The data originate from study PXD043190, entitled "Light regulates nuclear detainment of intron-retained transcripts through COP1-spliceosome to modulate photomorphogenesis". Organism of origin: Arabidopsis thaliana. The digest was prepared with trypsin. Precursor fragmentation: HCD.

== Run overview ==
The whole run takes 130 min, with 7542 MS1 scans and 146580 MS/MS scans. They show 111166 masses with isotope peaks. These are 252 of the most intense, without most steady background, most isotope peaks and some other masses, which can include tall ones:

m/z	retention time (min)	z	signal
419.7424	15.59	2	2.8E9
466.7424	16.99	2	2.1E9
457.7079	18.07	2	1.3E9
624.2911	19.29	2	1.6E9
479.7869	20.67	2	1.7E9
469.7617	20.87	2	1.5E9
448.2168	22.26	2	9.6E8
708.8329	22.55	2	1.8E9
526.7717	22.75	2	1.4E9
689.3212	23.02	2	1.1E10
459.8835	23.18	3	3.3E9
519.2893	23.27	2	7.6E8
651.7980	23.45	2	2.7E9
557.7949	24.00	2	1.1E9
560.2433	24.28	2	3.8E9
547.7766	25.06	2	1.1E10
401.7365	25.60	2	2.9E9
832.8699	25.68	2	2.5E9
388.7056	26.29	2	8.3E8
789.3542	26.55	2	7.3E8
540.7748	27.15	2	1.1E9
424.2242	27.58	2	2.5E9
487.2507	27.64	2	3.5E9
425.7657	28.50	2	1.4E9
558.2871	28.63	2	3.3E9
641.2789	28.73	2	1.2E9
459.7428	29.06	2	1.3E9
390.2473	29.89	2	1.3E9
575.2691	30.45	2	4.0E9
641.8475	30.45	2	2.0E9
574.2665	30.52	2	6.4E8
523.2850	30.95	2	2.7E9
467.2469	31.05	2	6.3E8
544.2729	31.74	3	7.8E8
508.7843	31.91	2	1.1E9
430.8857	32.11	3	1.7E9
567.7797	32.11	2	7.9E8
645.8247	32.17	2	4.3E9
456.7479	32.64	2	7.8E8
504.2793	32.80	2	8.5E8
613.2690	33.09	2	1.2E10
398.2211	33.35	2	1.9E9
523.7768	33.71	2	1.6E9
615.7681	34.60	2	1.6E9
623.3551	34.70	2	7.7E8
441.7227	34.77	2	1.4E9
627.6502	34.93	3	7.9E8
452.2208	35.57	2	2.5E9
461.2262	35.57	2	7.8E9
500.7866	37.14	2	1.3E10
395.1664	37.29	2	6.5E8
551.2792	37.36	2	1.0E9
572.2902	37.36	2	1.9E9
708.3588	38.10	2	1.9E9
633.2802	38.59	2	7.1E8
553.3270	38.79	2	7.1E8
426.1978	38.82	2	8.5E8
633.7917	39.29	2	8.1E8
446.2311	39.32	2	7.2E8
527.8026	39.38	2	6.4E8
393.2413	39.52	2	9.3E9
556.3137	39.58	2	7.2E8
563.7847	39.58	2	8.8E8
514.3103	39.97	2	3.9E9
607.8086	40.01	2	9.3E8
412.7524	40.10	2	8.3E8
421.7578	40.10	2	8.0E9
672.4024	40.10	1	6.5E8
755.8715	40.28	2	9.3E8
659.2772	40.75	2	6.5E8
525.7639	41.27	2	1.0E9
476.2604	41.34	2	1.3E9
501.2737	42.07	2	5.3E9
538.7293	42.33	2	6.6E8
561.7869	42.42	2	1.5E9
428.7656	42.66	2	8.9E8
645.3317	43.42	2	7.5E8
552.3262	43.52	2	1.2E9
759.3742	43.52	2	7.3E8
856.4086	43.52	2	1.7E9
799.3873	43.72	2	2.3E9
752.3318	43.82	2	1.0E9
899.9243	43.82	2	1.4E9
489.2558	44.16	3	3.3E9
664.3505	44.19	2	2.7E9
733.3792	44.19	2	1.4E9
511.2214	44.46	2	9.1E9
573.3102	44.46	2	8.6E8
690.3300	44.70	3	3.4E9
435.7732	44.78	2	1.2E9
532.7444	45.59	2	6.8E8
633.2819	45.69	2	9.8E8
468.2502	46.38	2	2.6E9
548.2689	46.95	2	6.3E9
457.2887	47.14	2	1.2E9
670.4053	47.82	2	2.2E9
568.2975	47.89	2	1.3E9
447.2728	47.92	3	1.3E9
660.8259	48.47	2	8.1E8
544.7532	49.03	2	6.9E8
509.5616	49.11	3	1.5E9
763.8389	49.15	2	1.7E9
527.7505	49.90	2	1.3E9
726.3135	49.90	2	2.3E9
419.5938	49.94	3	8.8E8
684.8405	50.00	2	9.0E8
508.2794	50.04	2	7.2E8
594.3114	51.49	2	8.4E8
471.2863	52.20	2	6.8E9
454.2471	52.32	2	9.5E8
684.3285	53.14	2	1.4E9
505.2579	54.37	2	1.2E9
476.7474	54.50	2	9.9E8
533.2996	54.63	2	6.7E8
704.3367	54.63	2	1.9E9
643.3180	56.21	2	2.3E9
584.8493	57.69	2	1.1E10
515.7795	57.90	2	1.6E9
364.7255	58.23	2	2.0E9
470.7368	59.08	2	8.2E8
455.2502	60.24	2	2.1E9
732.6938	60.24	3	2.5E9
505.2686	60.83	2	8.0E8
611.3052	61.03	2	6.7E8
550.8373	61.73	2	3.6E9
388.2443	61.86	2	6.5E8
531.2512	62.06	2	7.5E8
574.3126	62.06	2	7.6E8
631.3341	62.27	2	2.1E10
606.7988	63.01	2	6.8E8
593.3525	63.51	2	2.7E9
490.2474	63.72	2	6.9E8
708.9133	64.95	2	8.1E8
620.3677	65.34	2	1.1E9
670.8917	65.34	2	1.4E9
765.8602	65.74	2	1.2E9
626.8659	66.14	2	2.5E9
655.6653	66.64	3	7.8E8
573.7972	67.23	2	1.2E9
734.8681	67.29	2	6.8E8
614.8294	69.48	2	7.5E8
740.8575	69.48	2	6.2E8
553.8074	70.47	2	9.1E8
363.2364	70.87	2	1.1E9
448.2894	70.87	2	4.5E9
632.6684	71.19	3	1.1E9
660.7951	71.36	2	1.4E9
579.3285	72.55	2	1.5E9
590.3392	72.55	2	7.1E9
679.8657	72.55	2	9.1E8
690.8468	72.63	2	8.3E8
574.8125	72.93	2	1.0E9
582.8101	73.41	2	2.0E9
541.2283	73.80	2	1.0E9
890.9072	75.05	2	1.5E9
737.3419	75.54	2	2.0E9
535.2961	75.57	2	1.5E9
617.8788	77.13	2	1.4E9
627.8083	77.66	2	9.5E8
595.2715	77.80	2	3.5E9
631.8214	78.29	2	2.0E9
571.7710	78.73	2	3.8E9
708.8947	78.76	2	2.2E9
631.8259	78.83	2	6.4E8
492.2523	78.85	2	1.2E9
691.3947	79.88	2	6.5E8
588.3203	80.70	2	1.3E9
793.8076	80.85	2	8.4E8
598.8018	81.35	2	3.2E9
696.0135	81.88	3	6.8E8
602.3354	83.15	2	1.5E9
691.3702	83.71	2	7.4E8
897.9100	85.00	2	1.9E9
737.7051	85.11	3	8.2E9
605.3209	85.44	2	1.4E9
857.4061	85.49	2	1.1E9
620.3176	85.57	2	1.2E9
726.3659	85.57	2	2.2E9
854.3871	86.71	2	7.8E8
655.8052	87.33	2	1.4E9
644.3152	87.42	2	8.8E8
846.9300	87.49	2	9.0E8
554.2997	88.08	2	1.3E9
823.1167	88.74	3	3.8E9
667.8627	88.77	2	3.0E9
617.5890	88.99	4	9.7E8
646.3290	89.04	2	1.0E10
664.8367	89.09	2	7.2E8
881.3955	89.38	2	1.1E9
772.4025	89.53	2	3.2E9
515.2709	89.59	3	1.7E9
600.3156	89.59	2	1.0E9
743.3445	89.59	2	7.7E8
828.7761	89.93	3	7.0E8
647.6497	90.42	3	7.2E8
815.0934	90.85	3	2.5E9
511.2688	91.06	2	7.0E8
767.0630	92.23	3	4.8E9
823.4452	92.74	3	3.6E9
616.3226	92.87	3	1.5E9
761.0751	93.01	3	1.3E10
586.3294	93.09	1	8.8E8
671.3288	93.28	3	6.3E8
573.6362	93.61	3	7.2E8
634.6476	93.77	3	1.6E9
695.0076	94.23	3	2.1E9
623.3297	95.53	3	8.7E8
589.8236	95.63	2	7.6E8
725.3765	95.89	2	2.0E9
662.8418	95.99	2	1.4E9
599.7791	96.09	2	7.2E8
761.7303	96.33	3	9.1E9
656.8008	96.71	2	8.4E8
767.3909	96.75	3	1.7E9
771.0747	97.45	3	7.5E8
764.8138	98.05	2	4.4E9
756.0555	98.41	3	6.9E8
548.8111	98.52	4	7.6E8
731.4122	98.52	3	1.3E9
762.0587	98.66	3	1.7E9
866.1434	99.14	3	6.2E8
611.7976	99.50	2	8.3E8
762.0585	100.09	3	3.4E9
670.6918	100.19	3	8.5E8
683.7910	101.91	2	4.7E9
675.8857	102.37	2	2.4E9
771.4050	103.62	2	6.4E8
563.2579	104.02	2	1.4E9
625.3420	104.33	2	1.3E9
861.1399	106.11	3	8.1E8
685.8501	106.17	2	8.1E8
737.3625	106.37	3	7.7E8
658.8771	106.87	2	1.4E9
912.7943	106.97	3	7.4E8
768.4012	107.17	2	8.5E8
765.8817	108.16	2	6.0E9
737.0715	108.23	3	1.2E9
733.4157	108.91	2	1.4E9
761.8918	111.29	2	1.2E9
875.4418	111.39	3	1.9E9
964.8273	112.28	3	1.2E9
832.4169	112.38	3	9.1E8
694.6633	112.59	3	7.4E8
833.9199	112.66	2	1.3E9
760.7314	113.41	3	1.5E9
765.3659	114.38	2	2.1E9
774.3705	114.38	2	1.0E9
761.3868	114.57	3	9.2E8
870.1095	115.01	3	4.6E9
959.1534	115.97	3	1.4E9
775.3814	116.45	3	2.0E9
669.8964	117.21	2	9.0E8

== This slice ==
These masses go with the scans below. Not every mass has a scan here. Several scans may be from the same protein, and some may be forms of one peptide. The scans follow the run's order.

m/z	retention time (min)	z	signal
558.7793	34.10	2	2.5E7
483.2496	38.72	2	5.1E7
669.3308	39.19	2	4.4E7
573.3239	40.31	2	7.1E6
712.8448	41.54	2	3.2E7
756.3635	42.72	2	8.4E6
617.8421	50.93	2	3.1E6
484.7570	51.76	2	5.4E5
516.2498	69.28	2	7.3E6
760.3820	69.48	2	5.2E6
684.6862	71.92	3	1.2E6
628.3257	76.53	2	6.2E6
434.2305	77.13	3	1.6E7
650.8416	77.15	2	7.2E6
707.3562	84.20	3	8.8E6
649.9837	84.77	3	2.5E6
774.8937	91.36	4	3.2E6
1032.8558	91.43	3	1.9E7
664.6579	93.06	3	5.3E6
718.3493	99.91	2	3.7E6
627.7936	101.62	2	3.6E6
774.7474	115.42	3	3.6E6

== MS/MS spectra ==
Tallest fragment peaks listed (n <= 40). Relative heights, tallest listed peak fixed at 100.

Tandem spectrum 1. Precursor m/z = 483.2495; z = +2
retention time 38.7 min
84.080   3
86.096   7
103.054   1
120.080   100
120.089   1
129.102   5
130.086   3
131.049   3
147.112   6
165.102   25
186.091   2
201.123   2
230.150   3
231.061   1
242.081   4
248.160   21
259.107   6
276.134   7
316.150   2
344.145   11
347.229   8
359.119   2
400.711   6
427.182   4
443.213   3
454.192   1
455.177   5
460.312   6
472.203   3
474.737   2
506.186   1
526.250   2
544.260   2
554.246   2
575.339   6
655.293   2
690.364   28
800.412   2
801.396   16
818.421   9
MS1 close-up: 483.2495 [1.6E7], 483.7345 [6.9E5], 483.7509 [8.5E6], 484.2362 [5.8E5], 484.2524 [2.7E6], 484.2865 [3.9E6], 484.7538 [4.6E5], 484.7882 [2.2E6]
Possible identities:
* FQDDLVTK (0.99)
Protein: ATP synthase protein MI25 (ATP4, Q04613)
Ions assigned:
84.080   3 (K-NH3 immonium)
86.096   7 (L/I immonium)
103.054   1 (?)
120.080   100 (F immonium)
120.089   1 (?)
129.102   5 (y1-H2O)
130.086   3 (y1-NH3)
131.049   3 (?)
147.112   6 (y1)
165.102   25 (?)
186.091   2 (?)
201.123   2 (internal VT)
230.150   3 (y2-H2O)
231.061   1 (internal DD)
242.081   4 (?)
248.160   21 (y2)
259.107   6 (b2-NH3)
276.134   7 (b2)
316.150   2 (?)
344.145   11 (internal DDL)
347.229   8 (y3)
359.119   2 (internal QDD)
400.711   6 (y7-H2O(2+))
427.182   4 (?)
443.213   3 (internal DDLV)
454.192   1 (?)
455.177   5 (?)
460.312   6 (y4)
472.203   3 (internal QDDL)
474.737   2 (prec-NH3(2+))
506.186   1 (b4)
526.250   2 (?)
544.260   2 (?)
554.246   2 (?)
575.339   6 (y5)
655.293   2 (?)
690.364   28 (y6)
800.412   2 (y7-H2O)
801.396   16 (y7-NH3)
818.421   9 (y7)

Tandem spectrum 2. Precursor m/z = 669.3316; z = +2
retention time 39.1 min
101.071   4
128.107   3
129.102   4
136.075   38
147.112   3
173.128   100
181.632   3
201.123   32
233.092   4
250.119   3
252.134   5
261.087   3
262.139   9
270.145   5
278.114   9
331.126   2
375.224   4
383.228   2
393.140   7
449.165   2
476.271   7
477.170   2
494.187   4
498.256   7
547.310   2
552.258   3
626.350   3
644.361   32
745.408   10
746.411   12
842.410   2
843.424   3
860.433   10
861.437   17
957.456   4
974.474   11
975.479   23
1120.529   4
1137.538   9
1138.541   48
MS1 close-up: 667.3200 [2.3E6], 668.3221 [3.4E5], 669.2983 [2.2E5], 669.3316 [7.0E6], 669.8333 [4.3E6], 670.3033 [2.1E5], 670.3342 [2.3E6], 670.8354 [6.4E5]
Possible identities:
* TVYNDTPATIDK (0.50)
* TVYNDTPATLDK (0.50)
Protein: Nitrilase 1 (NIT1, P32961) (or a close relative)
Ions assigned (top candidate):
101.071   4 (?)
128.107   3 (?)
129.102   4 (y1-H2O)
136.075   38 (Y immonium)
147.112   3 (y1)
173.128   100 (a2)
181.632   3 (?)
201.123   32 (b2)
233.092   4 (?)
250.119   3 (internal YN-CO)
252.134   5 (internal TPA-H2O)
261.087   3 (?)
262.139   9 (y2)
270.145   5 (internal TPA)
278.114   9 (internal YN)
331.126   2 (internal NDT)
375.224   4 (y3)
383.228   2 (internal PATI)
393.140   7 (internal YND)
449.165   2 (?)
476.271   7 (y4)
477.170   2 (?)
494.187   4 (internal YNDT)
498.256   7 (internal PATID)
547.310   2 (y5)
552.258   3 (?)
626.350   3 (y6-H2O)
644.361   32 (y6)
745.408   10 (y7)
746.411   12 (?)
842.410   2 (?)
843.424   3 (?)
860.433   10 (y8)
861.437   17 (?)
957.456   4 (y9-NH3)
974.474   11 (y9)
975.479   23 (?)
1120.529   4 (?)
1137.538   9 (y10)
1138.541   48 (?)

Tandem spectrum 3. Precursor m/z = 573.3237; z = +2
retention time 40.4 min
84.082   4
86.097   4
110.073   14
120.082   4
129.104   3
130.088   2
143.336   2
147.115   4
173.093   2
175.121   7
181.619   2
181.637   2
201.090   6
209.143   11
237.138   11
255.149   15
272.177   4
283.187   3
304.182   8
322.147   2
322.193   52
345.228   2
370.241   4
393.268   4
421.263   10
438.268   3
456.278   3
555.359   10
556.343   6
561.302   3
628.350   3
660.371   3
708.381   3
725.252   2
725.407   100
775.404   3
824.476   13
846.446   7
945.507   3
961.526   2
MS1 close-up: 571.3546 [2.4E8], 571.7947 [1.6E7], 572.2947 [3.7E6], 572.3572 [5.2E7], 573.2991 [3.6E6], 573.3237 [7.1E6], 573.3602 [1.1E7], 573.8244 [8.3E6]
Possible identities:
* AIHVPGPEVAR (0.99)
Protein: Nitrilase 1 (NIT1, P32961)
Ions assigned:
84.082   4 (?)
86.097   4 (L/I immonium)
110.073   14 (H immonium)
120.082   4 (?)
129.104   3 (?)
130.088   2 (?)
143.336   2 (?)
147.115   4 (?)
173.093   2 (?)
175.121   7 (y1)
181.619   2 (?)
181.637   2 (?)
201.090   6 (?)
209.143   11 (internal HV-CO)
237.138   11 (internal HV)
255.149   15 (?)
272.177   4 (?)
283.187   3 (?)
304.182   8 (b3-H2O)
322.147   2 (?)
322.193   52 (b3)
345.228   2 (y3)
370.241   4 (?)
393.268   4 (a4)
421.263   10 (b4)
438.268   3 (?)
456.278   3 (?)
555.359   10 (?)
556.343   6 (?)
561.302   3 (?)
628.350   3 (y6)
660.371   3 (?)
708.381   3 (y7-NH3)
725.252   2 (?)
725.407   100 (y7)
775.404   3 (?)
824.476   13 (y8)
846.446   7 (?)
945.507   3 (?)
961.526   2 (y9)

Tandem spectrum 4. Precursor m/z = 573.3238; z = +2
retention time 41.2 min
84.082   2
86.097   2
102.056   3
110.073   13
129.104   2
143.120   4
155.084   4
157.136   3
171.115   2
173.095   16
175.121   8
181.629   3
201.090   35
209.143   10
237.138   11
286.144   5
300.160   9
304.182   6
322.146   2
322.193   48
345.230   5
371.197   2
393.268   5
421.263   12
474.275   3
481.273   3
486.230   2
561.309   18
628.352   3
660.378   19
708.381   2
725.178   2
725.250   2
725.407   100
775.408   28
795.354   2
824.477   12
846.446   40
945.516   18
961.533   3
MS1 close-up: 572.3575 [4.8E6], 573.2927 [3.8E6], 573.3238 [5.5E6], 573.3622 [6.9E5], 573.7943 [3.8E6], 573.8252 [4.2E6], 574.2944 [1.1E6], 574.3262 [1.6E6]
The same precursor as scan 3. Recurring here: that scan's b3, b4, y1, y3, y6, y7, y8 and y9.
Possible identities:
* AIHVPGPEVAR (0.99)
Protein: Nitrilase 1 (NIT1, P32961)
Ions assigned:
84.082   2 (?)
86.097   2 (L/I immonium)
102.056   3 (E immonium)
110.073   13 (H immonium)
129.104   2 (?)
143.120   4 (internal VA-CO)
155.084   4 (internal PG)
157.136   3 (a2)
171.115   2 (internal VA)
173.095   16 (?)
175.121   8 (y1)
181.629   3 (?)
201.090   35 (?)
209.143   10 (internal HV-CO)
237.138   11 (internal HV)
286.144   5 (?)
300.160   9 (internal EVA)
304.182   6 (b3-H2O)
322.146   2 (?)
322.193   48 (b3)
345.230   5 (y3)
371.197   2 (?)
393.268   5 (a4)
421.263   12 (b4)
474.275   3 (y4)
481.273   3 (y9(2+))
486.230   2 (?)
561.309   18 (?)
628.352   3 (y6)
660.378   19 (?)
708.381   2 (y7-NH3)
725.178   2 (?)
725.250   2 (?)
725.407   100 (y7)
775.408   28 (?)
795.354   2 (?)
824.477   12 (y8)
846.446   40 (?)
945.516   18 (?)
961.533   3 (y9)

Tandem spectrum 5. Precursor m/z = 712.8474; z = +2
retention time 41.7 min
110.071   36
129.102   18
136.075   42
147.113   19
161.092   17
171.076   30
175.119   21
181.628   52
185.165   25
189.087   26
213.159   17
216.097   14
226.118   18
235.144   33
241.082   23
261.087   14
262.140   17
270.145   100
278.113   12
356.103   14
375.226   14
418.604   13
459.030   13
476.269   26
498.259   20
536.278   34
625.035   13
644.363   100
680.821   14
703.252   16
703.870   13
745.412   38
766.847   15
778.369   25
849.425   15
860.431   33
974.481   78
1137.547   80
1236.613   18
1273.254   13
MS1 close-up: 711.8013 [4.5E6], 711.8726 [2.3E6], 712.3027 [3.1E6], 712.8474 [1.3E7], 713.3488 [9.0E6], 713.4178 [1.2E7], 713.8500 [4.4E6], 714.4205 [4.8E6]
Possible identities:
* STVYNDTPATIDK (0.50)
* STVYNDTPATLDK (0.50)
Protein: Nitrilase 1 (NIT1, P32961) (or a close relative)
Ions assigned (top candidate):
110.071   36 (?)
129.102   18 (y1-H2O)
136.075   42 (Y immonium)
147.113   19 (y1)
161.092   17 (a2)
171.076   30 (b2-H2O)
175.119   21 (?)
181.628   52 (?)
185.165   25 (?)
189.087   26 (b2)
213.159   17 (?)
216.097   14 (?)
226.118   18 (?)
235.144   33 (?)
241.082   23 (?)
261.087   14 (?)
262.140   17 (y2)
270.145   100 (b3-H2O)
278.113   12 (internal YN)
356.103   14 (?)
375.226   14 (y3)
418.604   13 (?)
459.030   13 (?)
476.269   26 (y4)
498.259   20 (internal PATID)
536.278   34 (?)
625.035   13 (?)
644.363   100 (y6)
680.821   14 (?)
703.252   16 (?)
703.870   13 (?)
745.412   38 (y7)
766.847   15 (?)
778.369   25 (?)
849.425   15 (?)
860.431   33 (y8)
974.481   78 (y9)
1137.547   80 (y10)
1236.613   18 (y11)
1273.254   13 (?)

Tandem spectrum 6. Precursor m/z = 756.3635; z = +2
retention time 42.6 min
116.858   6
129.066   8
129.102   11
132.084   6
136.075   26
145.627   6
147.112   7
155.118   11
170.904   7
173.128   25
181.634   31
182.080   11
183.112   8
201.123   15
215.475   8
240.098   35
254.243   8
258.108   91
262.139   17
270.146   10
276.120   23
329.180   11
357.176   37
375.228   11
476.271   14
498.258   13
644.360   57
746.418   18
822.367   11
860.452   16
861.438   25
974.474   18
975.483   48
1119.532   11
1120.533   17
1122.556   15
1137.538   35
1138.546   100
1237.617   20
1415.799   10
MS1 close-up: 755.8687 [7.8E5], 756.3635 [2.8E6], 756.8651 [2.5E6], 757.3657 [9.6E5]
Possible identities:
* SSTVYNDTPATIDK (0.50)
* SSTVYNDTPATLDK (0.50)
Protein: Nitrilase 1 (NIT1, P32961) (or a close relative)
Ions assigned (top candidate):
116.858   6 (?)
129.066   8 (?)
129.102   11 (y1-H2O)
132.084   6 (?)
136.075   26 (Y immonium)
145.627   6 (?)
147.112   7 (y1)
155.118   11 (?)
170.904   7 (?)
173.128   25 (internal TV-CO)
181.634   31 (?)
182.080   11 (?)
183.112   8 (internal TV-H2O)
201.123   15 (internal TV)
215.475   8 (?)
240.098   35 (?)
254.243   8 (?)
258.108   91 (b3-H2O)
262.139   17 (y2)
270.146   10 (internal TPA)
276.120   23 (b3)
329.180   11 (?)
357.176   37 (b4-H2O)
375.228   11 (y3)
476.271   14 (y4)
498.258   13 (internal PATID)
644.360   57 (y6)
746.418   18 (?)
822.367   11 (?)
860.452   16 (?)
861.438   25 (?)
974.474   18 (y9)
975.483   48 (?)
1119.532   11 (y10-H2O)
1120.533   17 (y10-NH3)
1122.556   15 (?)
1137.538   35 (y10)
1138.546   100 (?)
1237.617   20 (?)
1415.799   10 (?)

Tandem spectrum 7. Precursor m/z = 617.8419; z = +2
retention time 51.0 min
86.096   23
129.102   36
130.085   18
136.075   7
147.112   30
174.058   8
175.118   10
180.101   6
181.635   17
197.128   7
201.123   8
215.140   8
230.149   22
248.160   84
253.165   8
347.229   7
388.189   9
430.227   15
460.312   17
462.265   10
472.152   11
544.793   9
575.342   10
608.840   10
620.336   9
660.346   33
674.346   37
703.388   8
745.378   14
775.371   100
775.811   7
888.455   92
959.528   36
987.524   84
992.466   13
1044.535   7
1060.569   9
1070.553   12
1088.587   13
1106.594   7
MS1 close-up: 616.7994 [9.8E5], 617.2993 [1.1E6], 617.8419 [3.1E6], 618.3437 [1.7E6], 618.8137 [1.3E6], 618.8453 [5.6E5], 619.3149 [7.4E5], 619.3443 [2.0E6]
Compared with scan 1, this peptide measures about 269.18 Da heavier. The peaks in common include that scan's y1, y2, y3, y4 and y5. Shifted by that mass: scan 1's b4 to 775.371 (b6 here).
Possible identities:
* IRFQDDLVTK (0.99)
Protein: ATP synthase protein MI25 (ATP4, Q04613)
Ions assigned:
86.096   23 (L/I immonium)
129.102   36 (y1-H2O)
130.085   18 (y1-NH3)
136.075   7 (?)
147.112   30 (y1)
174.058   8 (?)
175.118   10 (?)
180.101   6 (?)
181.635   17 (?)
197.128   7 (?)
201.123   8 (internal VT)
215.140   8 (?)
230.149   22 (y2-H2O)
248.160   84 (y2)
253.165   8 (b2-NH3)
347.229   7 (y3)
388.189   9 (b6(2+))
430.227   15 (?)
460.312   17 (y4)
462.265   10 (?)
472.152   11 (?)
544.793   9 (b9(2+))
575.342   10 (y5)
608.840   10 (prec-H2O(2+))
620.336   9 (?)
660.346   33 (b5)
674.346   37 (?)
703.388   8 (?)
745.378   14 (?)
775.371   100 (b6)
775.811   7 (?)
888.455   92 (b7)
959.528   36 (a8)
987.524   84 (b8)
992.466   13 (?)
1044.535   7 (?)
1060.569   9 (?)
1070.553   12 (b9-H2O)
1088.587   13 (b9)
1106.594   7 (?)

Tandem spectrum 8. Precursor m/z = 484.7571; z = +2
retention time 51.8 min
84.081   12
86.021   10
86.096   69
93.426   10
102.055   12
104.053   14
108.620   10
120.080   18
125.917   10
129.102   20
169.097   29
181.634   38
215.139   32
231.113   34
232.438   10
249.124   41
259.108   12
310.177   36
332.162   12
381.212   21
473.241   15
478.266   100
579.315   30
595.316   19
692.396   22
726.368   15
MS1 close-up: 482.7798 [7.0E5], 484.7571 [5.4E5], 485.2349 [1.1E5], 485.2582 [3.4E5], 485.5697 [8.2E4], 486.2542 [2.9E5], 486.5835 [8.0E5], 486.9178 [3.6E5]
Possible identities:
* EFLTPAYK (0.99)
Protein: Phosphatidylinositol 4-kinase alpha 1 (PI4KA1, Q9SXA1)
Ions assigned:
84.081   12 (K-NH3 immonium)
86.021   10 (?)
86.096   69 (L/I immonium)
93.426   10 (?)
102.055   12 (a1)
104.053   14 (?)
108.620   10 (?)
120.080   18 (F immonium)
125.917   10 (?)
129.102   20 (y1-H2O)
169.097   29 (internal PA)
181.634   38 (?)
215.139   32 (internal LT)
231.113   34 (?)
232.438   10 (?)
249.124   41 (a2)
259.108   12 (b2-H2O)
310.177   36 (y2)
332.162   12 (internal PAY)
381.212   21 (y3)
473.241   15 (b4-H2O)
478.266   100 (y4)
579.315   30 (y5)
595.316   19 (?)
692.396   22 (y6)
726.368   15 (?)

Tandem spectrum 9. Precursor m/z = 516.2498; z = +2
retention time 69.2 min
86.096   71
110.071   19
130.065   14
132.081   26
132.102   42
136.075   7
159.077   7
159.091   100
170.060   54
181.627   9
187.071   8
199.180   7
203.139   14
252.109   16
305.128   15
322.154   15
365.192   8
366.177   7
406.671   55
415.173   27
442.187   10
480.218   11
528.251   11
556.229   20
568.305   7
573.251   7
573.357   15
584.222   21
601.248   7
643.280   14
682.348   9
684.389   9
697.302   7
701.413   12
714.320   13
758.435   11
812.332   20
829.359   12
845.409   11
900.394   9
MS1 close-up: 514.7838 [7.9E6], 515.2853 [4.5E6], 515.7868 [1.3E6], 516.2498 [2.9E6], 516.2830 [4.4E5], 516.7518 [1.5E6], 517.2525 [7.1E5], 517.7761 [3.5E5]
Possible identities:
* WYNHIDAL (0.99)
Protein: Elongation factor 1-delta 1 (At1g30230, P48006)
Ions assigned:
86.096   71 (L/I immonium)
110.071   19 (H immonium)
130.065   14 (?)
132.081   26 (?)
132.102   42 (y1)
136.075   7 (Y immonium)
159.077   7 (internal DA-CO)
159.091   100 (W immonium)
170.060   54 (?)
181.627   9 (?)
187.071   8 (internal DA)
199.180   7 (?)
203.139   14 (y2)
252.109   16 (internal NH)
305.128   15 (?)
322.154   15 (a2)
365.192   8 (internal NHI)
366.177   7 (internal HID)
406.671   55 (b6-NH3(2+))
415.173   27 (internal YNH)
442.187   10 (b7-NH3(2+))
480.218   11 (internal NHID)
528.251   11 (internal YNHI)
556.229   20 (?)
568.305   7 (y5)
573.251   7 (a4)
573.357   15 (?)
584.222   21 (b4-NH3)
601.248   7 (b4)
643.280   14 (?)
682.348   9 (y6)
684.389   9 (?)
697.302   7 (b5-NH3)
701.413   12 (?)
714.320   13 (?)
758.435   11 (?)
812.332   20 (b6-NH3)
829.359   12 (b6)
845.409   11 (y7)
900.394   9 (b7)

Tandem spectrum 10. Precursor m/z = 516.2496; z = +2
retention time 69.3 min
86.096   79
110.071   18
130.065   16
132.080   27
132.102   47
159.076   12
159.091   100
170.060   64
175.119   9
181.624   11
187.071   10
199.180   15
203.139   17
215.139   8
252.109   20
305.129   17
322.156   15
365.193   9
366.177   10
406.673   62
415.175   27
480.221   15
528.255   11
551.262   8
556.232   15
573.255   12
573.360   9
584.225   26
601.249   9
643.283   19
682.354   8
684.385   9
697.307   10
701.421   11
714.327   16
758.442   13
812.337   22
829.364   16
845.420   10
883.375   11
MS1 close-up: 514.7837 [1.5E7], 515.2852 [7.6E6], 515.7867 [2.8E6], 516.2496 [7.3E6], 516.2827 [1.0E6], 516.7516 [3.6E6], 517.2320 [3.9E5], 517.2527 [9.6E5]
Same precursor as scan 9 and at about the same time. Recurring here: that scan's b4, b6, y1, y2, y6 and y7.
Possible identities:
* WYNHIDAL (0.99)
Protein: Elongation factor 1-delta 1 (At1g30230, P48006)
Ions assigned:
86.096   79 (L/I immonium)
110.071   18 (H immonium)
130.065   16 (?)
132.080   27 (?)
132.102   47 (y1)
159.076   12 (internal DA-CO)
159.091   100 (W immonium)
170.060   64 (?)
175.119   9 (?)
181.624   11 (?)
187.071   10 (internal DA)
199.180   15 (?)
203.139   17 (y2)
215.139   8 (?)
252.109   20 (internal NH)
305.129   17 (?)
322.156   15 (a2)
365.193   9 (internal NHI)
366.177   10 (internal HID)
406.673   62 (b6-NH3(2+))
415.175   27 (internal YNH)
480.221   15 (internal NHID)
528.255   11 (internal YNHI)
551.262   8 (?)
556.232   15 (?)
573.255   12 (a4)
573.360   9 (?)
584.225   26 (b4-NH3)
601.249   9 (b4)
643.283   19 (?)
682.354   8 (y6)
684.385   9 (?)
697.307   10 (b5-NH3)
701.421   11 (?)
714.327   16 (b5)
758.442   13 (?)
812.337   22 (b6-NH3)
829.364   16 (b6)
845.420   10 (y7)
883.375   11 (b7-NH3)

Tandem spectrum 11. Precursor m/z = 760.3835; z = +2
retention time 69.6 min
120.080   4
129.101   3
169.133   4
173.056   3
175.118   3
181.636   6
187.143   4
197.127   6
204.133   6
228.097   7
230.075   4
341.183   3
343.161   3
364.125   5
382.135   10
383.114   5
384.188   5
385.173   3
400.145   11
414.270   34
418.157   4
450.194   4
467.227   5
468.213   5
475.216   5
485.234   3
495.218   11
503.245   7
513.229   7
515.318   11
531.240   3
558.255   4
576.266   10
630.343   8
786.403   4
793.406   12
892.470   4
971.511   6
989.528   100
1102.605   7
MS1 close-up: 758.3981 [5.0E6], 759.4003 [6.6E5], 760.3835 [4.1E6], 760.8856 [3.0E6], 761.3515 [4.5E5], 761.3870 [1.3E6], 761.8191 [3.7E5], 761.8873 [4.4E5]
Possible identities:
* GDGSTIPVYDTPIGK (0.99)
Protein: Nitrilase 1 (NIT1, P32961) (or a close relative)
Ions assigned:
120.080   4 (?)
129.101   3 (y1-H2O)
169.133   4 (internal PV-CO)
173.056   3 (b2)
175.118   3 (?)
181.636   6 (?)
187.143   4 (?)
197.127   6 (internal PV)
204.133   6 (y2)
228.097   7 (?)
230.075   4 (b3)
341.183   3 (?)
343.161   3 (?)
364.125   5 (?)
382.135   10 (?)
383.114   5 (?)
384.188   5 (?)
385.173   3 (?)
400.145   11 (b5-H2O)
414.270   34 (y4)
418.157   4 (b5)
450.194   4 (?)
467.227   5 (?)
468.213   5 (?)
475.216   5 (internal PVYD)
485.234   3 (?)
495.218   11 (?)
503.245   7 (a6)
513.229   7 (b6-H2O)
515.318   11 (y5)
531.240   3 (b6)
558.255   4 (?)
576.266   10 (internal PVYDT)
630.343   8 (y6)
786.403   4 (?)
793.406   12 (y7)
892.470   4 (y8)
971.511   6 (y9-H2O)
989.528   100 (y9)
1102.605   7 (y10)

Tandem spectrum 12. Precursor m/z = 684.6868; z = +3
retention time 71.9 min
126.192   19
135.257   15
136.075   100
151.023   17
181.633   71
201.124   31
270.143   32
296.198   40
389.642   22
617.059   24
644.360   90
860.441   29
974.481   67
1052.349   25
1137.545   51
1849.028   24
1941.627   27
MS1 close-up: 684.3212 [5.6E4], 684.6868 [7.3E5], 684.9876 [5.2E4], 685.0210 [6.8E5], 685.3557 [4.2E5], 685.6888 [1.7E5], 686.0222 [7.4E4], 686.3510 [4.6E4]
Possible identities:
* VTIVQSSTVYNDTPATIDK (0.45)
* VTIVQSSTVYNDTPATLDK (0.45)
Protein: Nitrilase 1 (NIT1, P32961) (or a close relative)
Ions assigned (top candidate):
126.192   19 (?)
135.257   15 (?)
136.075   100 (Y immonium)
151.023   17 (?)
181.633   71 (?)
201.124   31 (b2)
270.143   32 (internal TPA)
296.198   40 (b3-H2O)
389.642   22 (?)
617.059   24 (?)
644.360   90 (y6)
860.441   29 (y8)
974.481   67 (y9)
1052.349   25 (?)
1137.545   51 (y10)
1849.028   24 (?)
1941.627   27 (?)

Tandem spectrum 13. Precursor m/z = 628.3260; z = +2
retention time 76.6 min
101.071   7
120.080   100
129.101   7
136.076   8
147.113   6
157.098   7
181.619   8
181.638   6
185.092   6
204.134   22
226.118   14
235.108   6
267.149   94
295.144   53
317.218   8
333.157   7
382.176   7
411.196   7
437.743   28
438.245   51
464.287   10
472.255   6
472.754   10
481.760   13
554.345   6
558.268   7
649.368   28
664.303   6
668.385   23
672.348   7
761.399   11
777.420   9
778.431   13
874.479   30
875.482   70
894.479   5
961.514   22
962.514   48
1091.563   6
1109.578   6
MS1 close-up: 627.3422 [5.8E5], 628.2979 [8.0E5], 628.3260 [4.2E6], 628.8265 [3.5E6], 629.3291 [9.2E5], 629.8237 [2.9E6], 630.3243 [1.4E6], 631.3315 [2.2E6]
Possible identities:
* FFSPQGQFLGK (0.99)
Protein: Nitrilase 1 (NIT1, P32961) (or a close relative)
Ions assigned:
101.071   7 (Q immonium)
120.080   100 (F immonium)
129.101   7 (y1-H2O)
136.076   8 (?)
147.113   6 (y1)
157.098   7 (internal SP-CO)
181.619   8 (?)
181.638   6 (?)
185.092   6 (internal SP)
204.134   22 (y2)
226.118   14 (internal PQ)
235.108   6 (internal FS)
267.149   94 (a2)
295.144   53 (b2)
317.218   8 (y3)
333.157   7 (internal GQF)
382.176   7 (b3)
411.196   7 (internal PQGQ)
437.743   28 (y8(2+))
438.245   51 (?)
464.287   10 (y4)
472.255   6 (y9-H2O(2+))
472.754   10 (?)
481.760   13 (?)
554.345   6 (?)
558.268   7 (internal PQGQF)
649.368   28 (y6)
664.303   6 (b6)
668.385   23 (?)
672.348   7 (?)
761.399   11 (?)
777.420   9 (y7)
778.431   13 (?)
874.479   30 (y8)
875.482   70 (?)
894.479   5 (?)
961.514   22 (y9)
962.514   48 (?)
1091.563   6 (?)
1109.578   6 (?)

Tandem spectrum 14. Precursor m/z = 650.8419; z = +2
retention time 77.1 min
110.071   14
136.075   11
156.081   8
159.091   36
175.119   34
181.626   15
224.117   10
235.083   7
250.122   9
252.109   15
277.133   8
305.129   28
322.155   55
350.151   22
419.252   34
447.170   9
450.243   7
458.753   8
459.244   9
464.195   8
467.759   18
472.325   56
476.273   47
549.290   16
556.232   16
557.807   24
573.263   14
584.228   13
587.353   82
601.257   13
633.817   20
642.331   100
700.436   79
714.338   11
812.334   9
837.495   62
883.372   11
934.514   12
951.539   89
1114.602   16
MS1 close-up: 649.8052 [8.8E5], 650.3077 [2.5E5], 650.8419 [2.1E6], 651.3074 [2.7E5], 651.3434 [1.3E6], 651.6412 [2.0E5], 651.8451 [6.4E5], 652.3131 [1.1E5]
Compared with scan 9, this peptide measures about 269.18 Da heavier. Recurring here: that scan's b4. Shifted by that mass: scan 9's y2 to 472.325 (y4 here), y5 to 837.495 (y7 here), y6 to 951.539 (y8 here), y7 to 1114.602 (y9 here).
Possible identities:
* WYNHIDALLR (0.99)
Protein: Elongation factor 1-delta 1 (At1g30230, P48006)
Ions assigned:
110.071   14 (H immonium)
136.075   11 (Y immonium)
156.081   8 (?)
159.091   36 (W immonium)
175.119   34 (y1)
181.626   15 (?)
224.117   10 (internal NH-CO)
235.083   7 (?)
250.122   9 (?)
252.109   15 (internal NH)
277.133   8 (?)
305.129   28 (?)
322.155   55 (a2)
350.151   22 (b2)
419.252   34 (y7(2+))
447.170   9 (b3-NH3)
450.243   7 (?)
458.753   8 (?)
459.244   9 (?)
464.195   8 (b3)
467.759   18 (y8-NH3(2+))
472.325   56 (y4)
476.273   47 (y8(2+))
549.290   16 (y9-NH3(2+))
556.232   16 (?)
557.807   24 (y9(2+))
573.263   14 (?)
584.228   13 (b4-NH3)
587.353   82 (y5)
601.257   13 (b4)
633.817   20 (?)
642.331   100 (prec-NH3(2+))
700.436   79 (y6)
714.338   11 (b5)
812.334   9 (b6-NH3)
837.495   62 (y7)
883.372   11 (b7-NH3)
934.514   12 (y8-NH3)
951.539   89 (y8)
1114.602   16 (y9)

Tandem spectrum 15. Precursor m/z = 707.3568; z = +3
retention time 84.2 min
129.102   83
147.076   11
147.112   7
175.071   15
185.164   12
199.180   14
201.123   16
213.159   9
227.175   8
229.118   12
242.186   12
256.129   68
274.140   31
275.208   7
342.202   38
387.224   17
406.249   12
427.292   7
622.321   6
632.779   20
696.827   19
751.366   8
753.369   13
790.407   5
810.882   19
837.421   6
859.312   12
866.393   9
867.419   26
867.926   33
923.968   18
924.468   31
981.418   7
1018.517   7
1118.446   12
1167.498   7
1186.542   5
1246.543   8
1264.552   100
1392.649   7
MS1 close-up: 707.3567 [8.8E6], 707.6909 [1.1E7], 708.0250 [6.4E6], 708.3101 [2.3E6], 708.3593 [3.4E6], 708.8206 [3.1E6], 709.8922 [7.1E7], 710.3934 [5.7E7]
Possible identities:
* SSVLIDIKPWDDETDMKK (0.95)
Protein: Elongation factor 1-delta 1 (At1g30230, P48006)
Ions assigned:
129.102   83 (y1-H2O)
147.076   11 (a2)
147.112   7 (y1)
175.071   15 (b2)
185.164   12 (internal VL-CO)
199.180   14 (internal LI-CO)
201.123   16 (internal ID-CO)
213.159   9 (internal VL)
227.175   8 (internal LI)
229.118   12 (internal ID)
242.186   12 (internal IK)
256.129   68 (b3-H2O)
274.140   31 (b3)
275.208   7 (y2)
342.202   38 (internal LID)
387.224   17 (b4)
406.249   12 (y3)
427.292   7 (?)
622.321   6 (y5)
632.779   20 (y10(2+))
696.827   19 (y11(2+))
751.366   8 (y6)
753.369   13 (y12(2+))
790.407   5 (?)
810.882   19 (y13(2+))
837.421   6 (?)
859.312   12 (?)
866.393   9 (y7)
867.419   26 (y14(2+))
867.926   33 (y14(2+)+i)
923.968   18 (y15(2+))
924.468   31 (y15(2+)+i)
981.418   7 (y8)
1018.517   7 (?)
1118.446   12 (?)
1167.498   7 (y9)
1186.542   5 (?)
1246.543   8 (y10-H2O)
1264.552   100 (y10)
1392.649   7 (y11)

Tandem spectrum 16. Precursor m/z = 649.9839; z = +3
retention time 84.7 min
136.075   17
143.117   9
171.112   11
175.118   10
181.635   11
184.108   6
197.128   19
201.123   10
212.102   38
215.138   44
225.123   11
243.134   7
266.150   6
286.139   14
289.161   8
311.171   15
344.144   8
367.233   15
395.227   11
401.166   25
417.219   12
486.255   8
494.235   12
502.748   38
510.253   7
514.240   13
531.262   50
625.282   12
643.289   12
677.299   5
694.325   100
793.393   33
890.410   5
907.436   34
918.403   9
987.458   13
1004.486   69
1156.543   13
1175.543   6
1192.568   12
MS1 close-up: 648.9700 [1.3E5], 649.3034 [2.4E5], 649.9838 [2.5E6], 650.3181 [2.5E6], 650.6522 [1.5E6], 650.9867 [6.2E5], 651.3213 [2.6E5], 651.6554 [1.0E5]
Possible identities:
* EIGLDDISTPNVYNQNR (0.99)
Protein: Sec-independent protein translocase protein TATB, chloroplastic (TATB, Q9XH75)
Ions assigned:
136.075   17 (Y immonium)
143.117   9 (internal IG-CO)
171.112   11 (internal IG)
175.118   10 (y1)
181.635   11 (?)
184.108   6 (internal PN-CO)
197.128   19 (?)
201.123   10 (internal IS)
212.102   38 (internal PN)
215.138   44 (a2)
225.123   11 (b2-H2O)
243.134   7 (b2)
266.150   6 (?)
286.139   14 (internal GLD)
289.161   8 (y2)
311.171   15 (internal PNV)
344.144   8 (internal LDD)
367.233   15 (?)
395.227   11 (b4-H2O)
401.166   25 (internal GLDD)
417.219   12 (y3)
486.255   8 (?)
494.235   12 (y8-NH3(2+))
502.748   38 (y8(2+))
510.253   7 (b5-H2O)
514.240   13 (y4-NH3)
531.262   50 (y4)
625.282   12 (b6-H2O)
643.289   12 (b6)
677.299   5 (y5-NH3)
694.325   100 (y5)
793.393   33 (y6)
890.410   5 (y7-NH3)
907.436   34 (y7)
918.403   9 (?)
987.458   13 (y8-NH3)
1004.486   69 (y8)
1156.543   13 (?)
1175.543   6 (y10-NH3)
1192.568   12 (y10)

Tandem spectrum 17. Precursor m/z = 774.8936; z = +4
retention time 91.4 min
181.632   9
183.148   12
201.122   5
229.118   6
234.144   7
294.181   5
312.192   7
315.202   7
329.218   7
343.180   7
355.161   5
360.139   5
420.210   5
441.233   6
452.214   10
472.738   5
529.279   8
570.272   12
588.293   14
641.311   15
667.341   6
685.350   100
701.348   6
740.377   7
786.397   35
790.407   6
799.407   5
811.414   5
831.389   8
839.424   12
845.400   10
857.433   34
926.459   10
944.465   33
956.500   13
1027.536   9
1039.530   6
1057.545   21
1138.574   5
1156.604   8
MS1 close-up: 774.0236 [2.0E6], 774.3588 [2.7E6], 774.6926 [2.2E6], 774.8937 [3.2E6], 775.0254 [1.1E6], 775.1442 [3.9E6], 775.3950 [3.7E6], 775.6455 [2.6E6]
Possible identities:
* ISGVSAEGSGVIVEGSAPITEEAVATPPAADSK (0.90)
Protein: Elongation factor 1-delta 1 (At1g30230, P48006)
Ions assigned:
181.632   9 (?)
183.148   12 (?)
201.122   5 (b2)
229.118   6 (internal VE)
234.144   7 (y2)
294.181   5 (internal PIT-H2O)
312.192   7 (internal PIT)
315.202   7 (?)
329.218   7 (?)
343.180   7 (y7(2+))
355.161   5 (internal PAAD)
360.139   5 (internal TEE)
420.210   5 (y4)
441.233   6 (internal PITE)
452.214   10 (internal PPAAD)
472.738   5 (?)
529.279   8 (?)
570.272   12 (internal PITEE)
588.293   14 (y6)
641.311   15 (internal PITEEA)
667.341   6 (y7-H2O)
685.350   100 (y7)
701.348   6 (b8)
740.377   7 (?)
786.397   35 (y8)
790.407   6 (?)
799.407   5 (?)
811.414   5 (?)
831.389   8 (?)
839.424   12 (y9-H2O)
845.400   10 (b10)
857.433   34 (y9)
926.459   10 (b11-H2O)
944.465   33 (b11)
956.500   13 (y10)
1027.536   9 (y11)
1039.530   6 (b12-H2O)
1057.545   21 (b12)
1138.574   5 (y12-H2O)
1156.604   8 (b13)

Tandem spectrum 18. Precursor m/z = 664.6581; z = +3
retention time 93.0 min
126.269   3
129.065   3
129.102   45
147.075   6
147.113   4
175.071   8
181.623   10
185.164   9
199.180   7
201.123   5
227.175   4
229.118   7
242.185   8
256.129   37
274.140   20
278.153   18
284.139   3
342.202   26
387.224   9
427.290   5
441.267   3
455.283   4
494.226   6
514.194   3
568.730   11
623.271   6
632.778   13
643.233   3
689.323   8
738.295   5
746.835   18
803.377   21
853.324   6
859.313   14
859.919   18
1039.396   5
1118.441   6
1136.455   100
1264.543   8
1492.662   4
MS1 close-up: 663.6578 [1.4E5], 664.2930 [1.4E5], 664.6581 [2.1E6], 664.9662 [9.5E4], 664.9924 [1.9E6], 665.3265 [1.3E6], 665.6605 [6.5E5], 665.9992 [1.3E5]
Against scan 15, this peptide measures about 128.10 Da lighter. Shared peaks include that scan's b2, b3, b4 and y1. Shifted by that mass: scan 15's y3 to 278.153 (y2 here), y5 to 494.226 (y4 here), y6 to 623.271 (y5 here), y7 to 738.295 (y6 here), y8 to 853.324 (y7 here).
Possible identities:
* SSVLIDIKPWDDETDMK (0.95)
Protein: Elongation factor 1-delta 1 (At1g30230, P48006)
Ions assigned:
126.269   3 (?)
129.065   3 (?)
129.102   45 (y1-H2O)
147.075   6 (a2)
147.113   4 (y1)
175.071   8 (b2)
181.623   10 (?)
185.164   9 (?)
199.180   7 (internal LI-CO)
201.123   5 (internal ID-CO)
227.175   4 (internal LI)
229.118   7 (internal ID)
242.185   8 (internal IK)
256.129   37 (b3-H2O)
274.140   20 (b3)
278.153   18 (y2)
284.139   3 (internal PW)
342.202   26 (internal LID)
387.224   9 (b4)
427.290   5 (?)
441.267   3 (?)
455.283   4 (internal LIDI)
494.226   6 (y4)
514.194   3 (internal PWDD)
568.730   11 (y9(2+))
623.271   6 (y5)
632.778   13 (y10(2+))
643.233   3 (internal PWDDE)
689.323   8 (y11(2+))
738.295   5 (y6)
746.835   18 (y12(2+))
803.377   21 (y13(2+))
853.324   6 (y7)
859.313   14 (?)
859.919   18 (y14(2+))
1039.396   5 (y8)
1118.441   6 (y9-H2O)
1136.455   100 (y9)
1264.543   8 (y10)
1492.662   4 (y12)

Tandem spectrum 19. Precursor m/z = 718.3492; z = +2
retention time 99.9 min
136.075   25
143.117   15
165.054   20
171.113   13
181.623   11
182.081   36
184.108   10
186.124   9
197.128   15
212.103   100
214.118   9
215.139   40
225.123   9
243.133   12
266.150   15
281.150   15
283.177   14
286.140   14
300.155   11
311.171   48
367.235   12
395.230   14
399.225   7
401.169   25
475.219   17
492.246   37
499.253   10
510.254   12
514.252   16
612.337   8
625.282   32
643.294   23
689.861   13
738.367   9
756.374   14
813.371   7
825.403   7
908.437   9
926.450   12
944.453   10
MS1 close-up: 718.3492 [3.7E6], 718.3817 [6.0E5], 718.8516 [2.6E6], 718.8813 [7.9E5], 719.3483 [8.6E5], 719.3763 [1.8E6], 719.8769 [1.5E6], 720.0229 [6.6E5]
Against scan 16, this peptide measures about 512.25 Da lighter. The peaks in common include scan 16's b2 and b6. Shifted by that mass: that scan's y5 to 182.081 (y1 here), y6 to 281.150 (y2 here), y8 to 492.246 (y4 here).
Possible identities:
* EIGLDDISTPNVY (0.99)
Protein: Sec-independent protein translocase protein TATB, chloroplastic (TATB, Q9XH75)
Ions assigned:
136.075   25 (Y immonium)
143.117   15 (internal IG-CO)
165.054   20 (?)
171.113   13 (internal IG)
181.623   11 (?)
182.081   36 (y1)
184.108   10 (internal PN-CO)
186.124   9 (internal NV-CO)
197.128   15 (?)
212.103   100 (internal PN)
214.118   9 (internal NV)
215.139   40 (a2)
225.123   9 (b2-H2O)
243.133   12 (b2)
266.150   15 (?)
281.150   15 (y2)
283.177   14 (?)
286.140   14 (internal GLD)
300.155   11 (b3)
311.171   48 (internal PNV)
367.235   12 (?)
395.230   14 (b4-H2O)
399.225   7 (internal IGLD)
401.169   25 (internal GLDD)
475.219   17 (y4-NH3)
492.246   37 (y4)
499.253   10 (?)
510.254   12 (b5-H2O)
514.252   16 (?)
612.337   8 (?)
625.282   32 (b6-H2O)
643.294   23 (b6)
689.861   13 (?)
738.367   9 (b7-H2O)
756.374   14 (b7)
813.371   7 (?)
825.403   7 (b8-H2O)
908.437   9 (y8)
926.450   12 (b9-H2O)
944.453   10 (b9)

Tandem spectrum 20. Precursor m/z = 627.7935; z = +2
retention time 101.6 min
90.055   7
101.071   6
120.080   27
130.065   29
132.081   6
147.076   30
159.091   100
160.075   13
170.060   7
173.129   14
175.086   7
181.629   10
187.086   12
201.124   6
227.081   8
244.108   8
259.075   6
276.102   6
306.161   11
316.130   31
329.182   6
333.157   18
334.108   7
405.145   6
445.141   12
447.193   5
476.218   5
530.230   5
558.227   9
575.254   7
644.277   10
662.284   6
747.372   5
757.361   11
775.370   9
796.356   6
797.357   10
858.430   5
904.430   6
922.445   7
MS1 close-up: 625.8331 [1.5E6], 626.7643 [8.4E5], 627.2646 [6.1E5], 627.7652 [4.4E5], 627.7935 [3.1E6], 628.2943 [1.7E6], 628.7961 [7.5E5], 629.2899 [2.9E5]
Possible identities:
* SIQM[+15.9949]EGLFWGA (0.99)
Protein: Elongation factor 1-delta 1 (At1g30230, P48006) (or a close relative)
Ions assigned:
90.055   7 (y1)
101.071   6 (Q immonium)
120.080   27 (F immonium)
130.065   29 (?)
132.081   6 (?)
147.076   30 (y2)
159.091   100 (W immonium)
160.075   13 (?)
170.060   7 (?)
173.129   14 (a2)
175.086   7 (?)
181.629   10 (?)
187.086   12 (?)
201.124   6 (b2)
227.081   8 (?)
244.108   8 (internal WG)
259.075   6 (?)
276.102   6 (internal QM[+15.9949])
306.161   11 (?)
316.130   31 (?)
329.182   6 (b3)
333.157   18 (y3)
334.108   7 (internal M[+15.9949]EG)
405.145   6 (internal QM[+15.9949]E)
445.141   12 (?)
447.193   5 (internal M[+15.9949]EGL)
476.218   5 (b4)
530.230   5 (?)
558.227   9 (?)
575.254   7 (?)
644.277   10 (b6-H2O)
662.284   6 (b6)
747.372   5 (a7)
757.361   11 (b7-H2O)
775.370   9 (b7)
796.356   6 (?)
797.357   10 (?)
858.430   5 (?)
904.430   6 (b8-H2O)
922.445   7 (b8)

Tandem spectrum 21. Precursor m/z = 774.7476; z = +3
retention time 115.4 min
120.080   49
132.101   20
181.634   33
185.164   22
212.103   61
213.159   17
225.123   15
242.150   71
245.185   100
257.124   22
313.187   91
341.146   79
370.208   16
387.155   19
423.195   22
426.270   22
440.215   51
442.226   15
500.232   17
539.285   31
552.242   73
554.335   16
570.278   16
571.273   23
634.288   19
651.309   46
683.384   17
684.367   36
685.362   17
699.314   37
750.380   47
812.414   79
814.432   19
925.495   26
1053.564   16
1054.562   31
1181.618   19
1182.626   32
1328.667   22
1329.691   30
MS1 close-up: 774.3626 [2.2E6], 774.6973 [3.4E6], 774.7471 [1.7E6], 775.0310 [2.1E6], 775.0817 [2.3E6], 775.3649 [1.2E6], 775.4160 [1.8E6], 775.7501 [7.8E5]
Possible identities:
* IQAIQEELQQFPNPNEVVLL (0.99)
Protein: ATP synthase protein MI25 (ATP4, Q04613)
Ions assigned:
120.080   49 (F immonium)
132.101   20 (y1)
181.634   33 (?)
185.164   22 (internal VL-CO)
212.103   61 (internal PN)
213.159   17 (internal VL)
225.123   15 (b2-NH3)
242.150   71 (b2)
245.185   100 (y2)
257.124   22 (internal QQ)
313.187   91 (b3)
341.146   79 (internal PNE)
370.208   16 (internal LQQ)
387.155   19 (?)
423.195   22 (internal PNPN)
426.270   22 (b4)
440.215   51 (internal PNEV)
442.226   15 (internal AIQE)
500.232   17 (internal IQEE)
539.285   31 (internal PNEVV)
552.242   73 (internal PNPNE)
554.335   16 (b5)
570.278   16 (?)
571.273   23 (?)
634.288   19 (?)
651.309   46 (internal PNPNEV)
683.384   17 (?)
684.367   36 (?)
685.362   17 (?)
699.314   37 (?)
750.380   47 (?)
812.414   79 (b7)
814.432   19 (?)
925.495   26 (b8)
1053.564   16 (b9)
1054.562   31 (?)
1181.618   19 (b10)
1182.626   32 (?)
1328.667   22 (b11)
1329.691   30 (?)

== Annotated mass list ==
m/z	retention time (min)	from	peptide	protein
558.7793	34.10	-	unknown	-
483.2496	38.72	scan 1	FQDDLVTK	ATP4
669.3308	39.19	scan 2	TVYNDTPATIDK (I or L uncertain)	NIT1 (or a close relative)
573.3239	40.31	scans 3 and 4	AIHVPGPEVAR	NIT1
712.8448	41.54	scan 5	STVYNDTPATIDK (I or L uncertain)	NIT1 (or a close relative)
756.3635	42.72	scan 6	SSTVYNDTPATIDK (I or L uncertain)	NIT1 (or a close relative)
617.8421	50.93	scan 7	IRFQDDLVTK	ATP4
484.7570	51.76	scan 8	EFLTPAYK	PI4KA1
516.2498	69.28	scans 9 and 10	WYNHIDAL	At1g30230
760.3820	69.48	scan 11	GDGSTIPVYDTPIGK	NIT1 (or a close relative)
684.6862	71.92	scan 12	VTIVQSSTVYNDTPATIDK (I or L uncertain)	NIT1 (or a close relative)
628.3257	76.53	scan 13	FFSPQGQFLGK	NIT1 (or a close relative)
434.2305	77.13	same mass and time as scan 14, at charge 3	WYNHIDALLR	At1g30230
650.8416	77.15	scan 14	WYNHIDALLR	At1g30230
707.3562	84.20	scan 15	SSVLIDIKPWDDETDMKK	At1g30230
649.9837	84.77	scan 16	EIGLDDISTPNVYNQNR	TATB
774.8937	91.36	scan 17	ISGVSAEGSGVIVEGSAPITEEAVATPPAADSK	At1g30230
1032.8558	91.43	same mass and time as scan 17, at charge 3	ISGVSAEGSGVIVEGSAPITEEAVATPPAADSK	At1g30230
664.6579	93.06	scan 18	SSVLIDIKPWDDETDMK	At1g30230
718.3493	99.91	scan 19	EIGLDDISTPNVY	TATB
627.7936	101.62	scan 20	SIQM[+15.9949]EGLFWGA	At1g30230 (or a close relative)
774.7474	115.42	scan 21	IQAIQEELQQFPNPNEVVLL	ATP4

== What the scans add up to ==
- Scans 1, 7 and 21: 3 peptides of ATP synthase protein MI25 (ATP4, Q04613). These scans cover residues 65-84 and 144-153 of its 192 residues.
- Scans 2, 3, 4, 5, 6, 11, 12 and 13: 7 peptides of Nitrilase 1 (NIT1, P32961). These scans cover residues 27-45, 99-109, 139-149 and 166-180 of its 346 residues. 6 of the peptides could also come from a close relative.
- Scans 9, 10, 14, 15, 17, 18 and 20: 6 peptides of Elongation factor 1-delta 1 (At1g30230, P48006). These scans cover residues 56-98, 143-160 and 167-177 of its 231 residues. 1 of the peptides could also come from a close relative.
- Scans 16 and 19: 2 peptides of Sec-independent protein translocase protein TATB, chloroplastic (TATB, Q9XH75). These scans cover residues 145-161 of its 260 residues.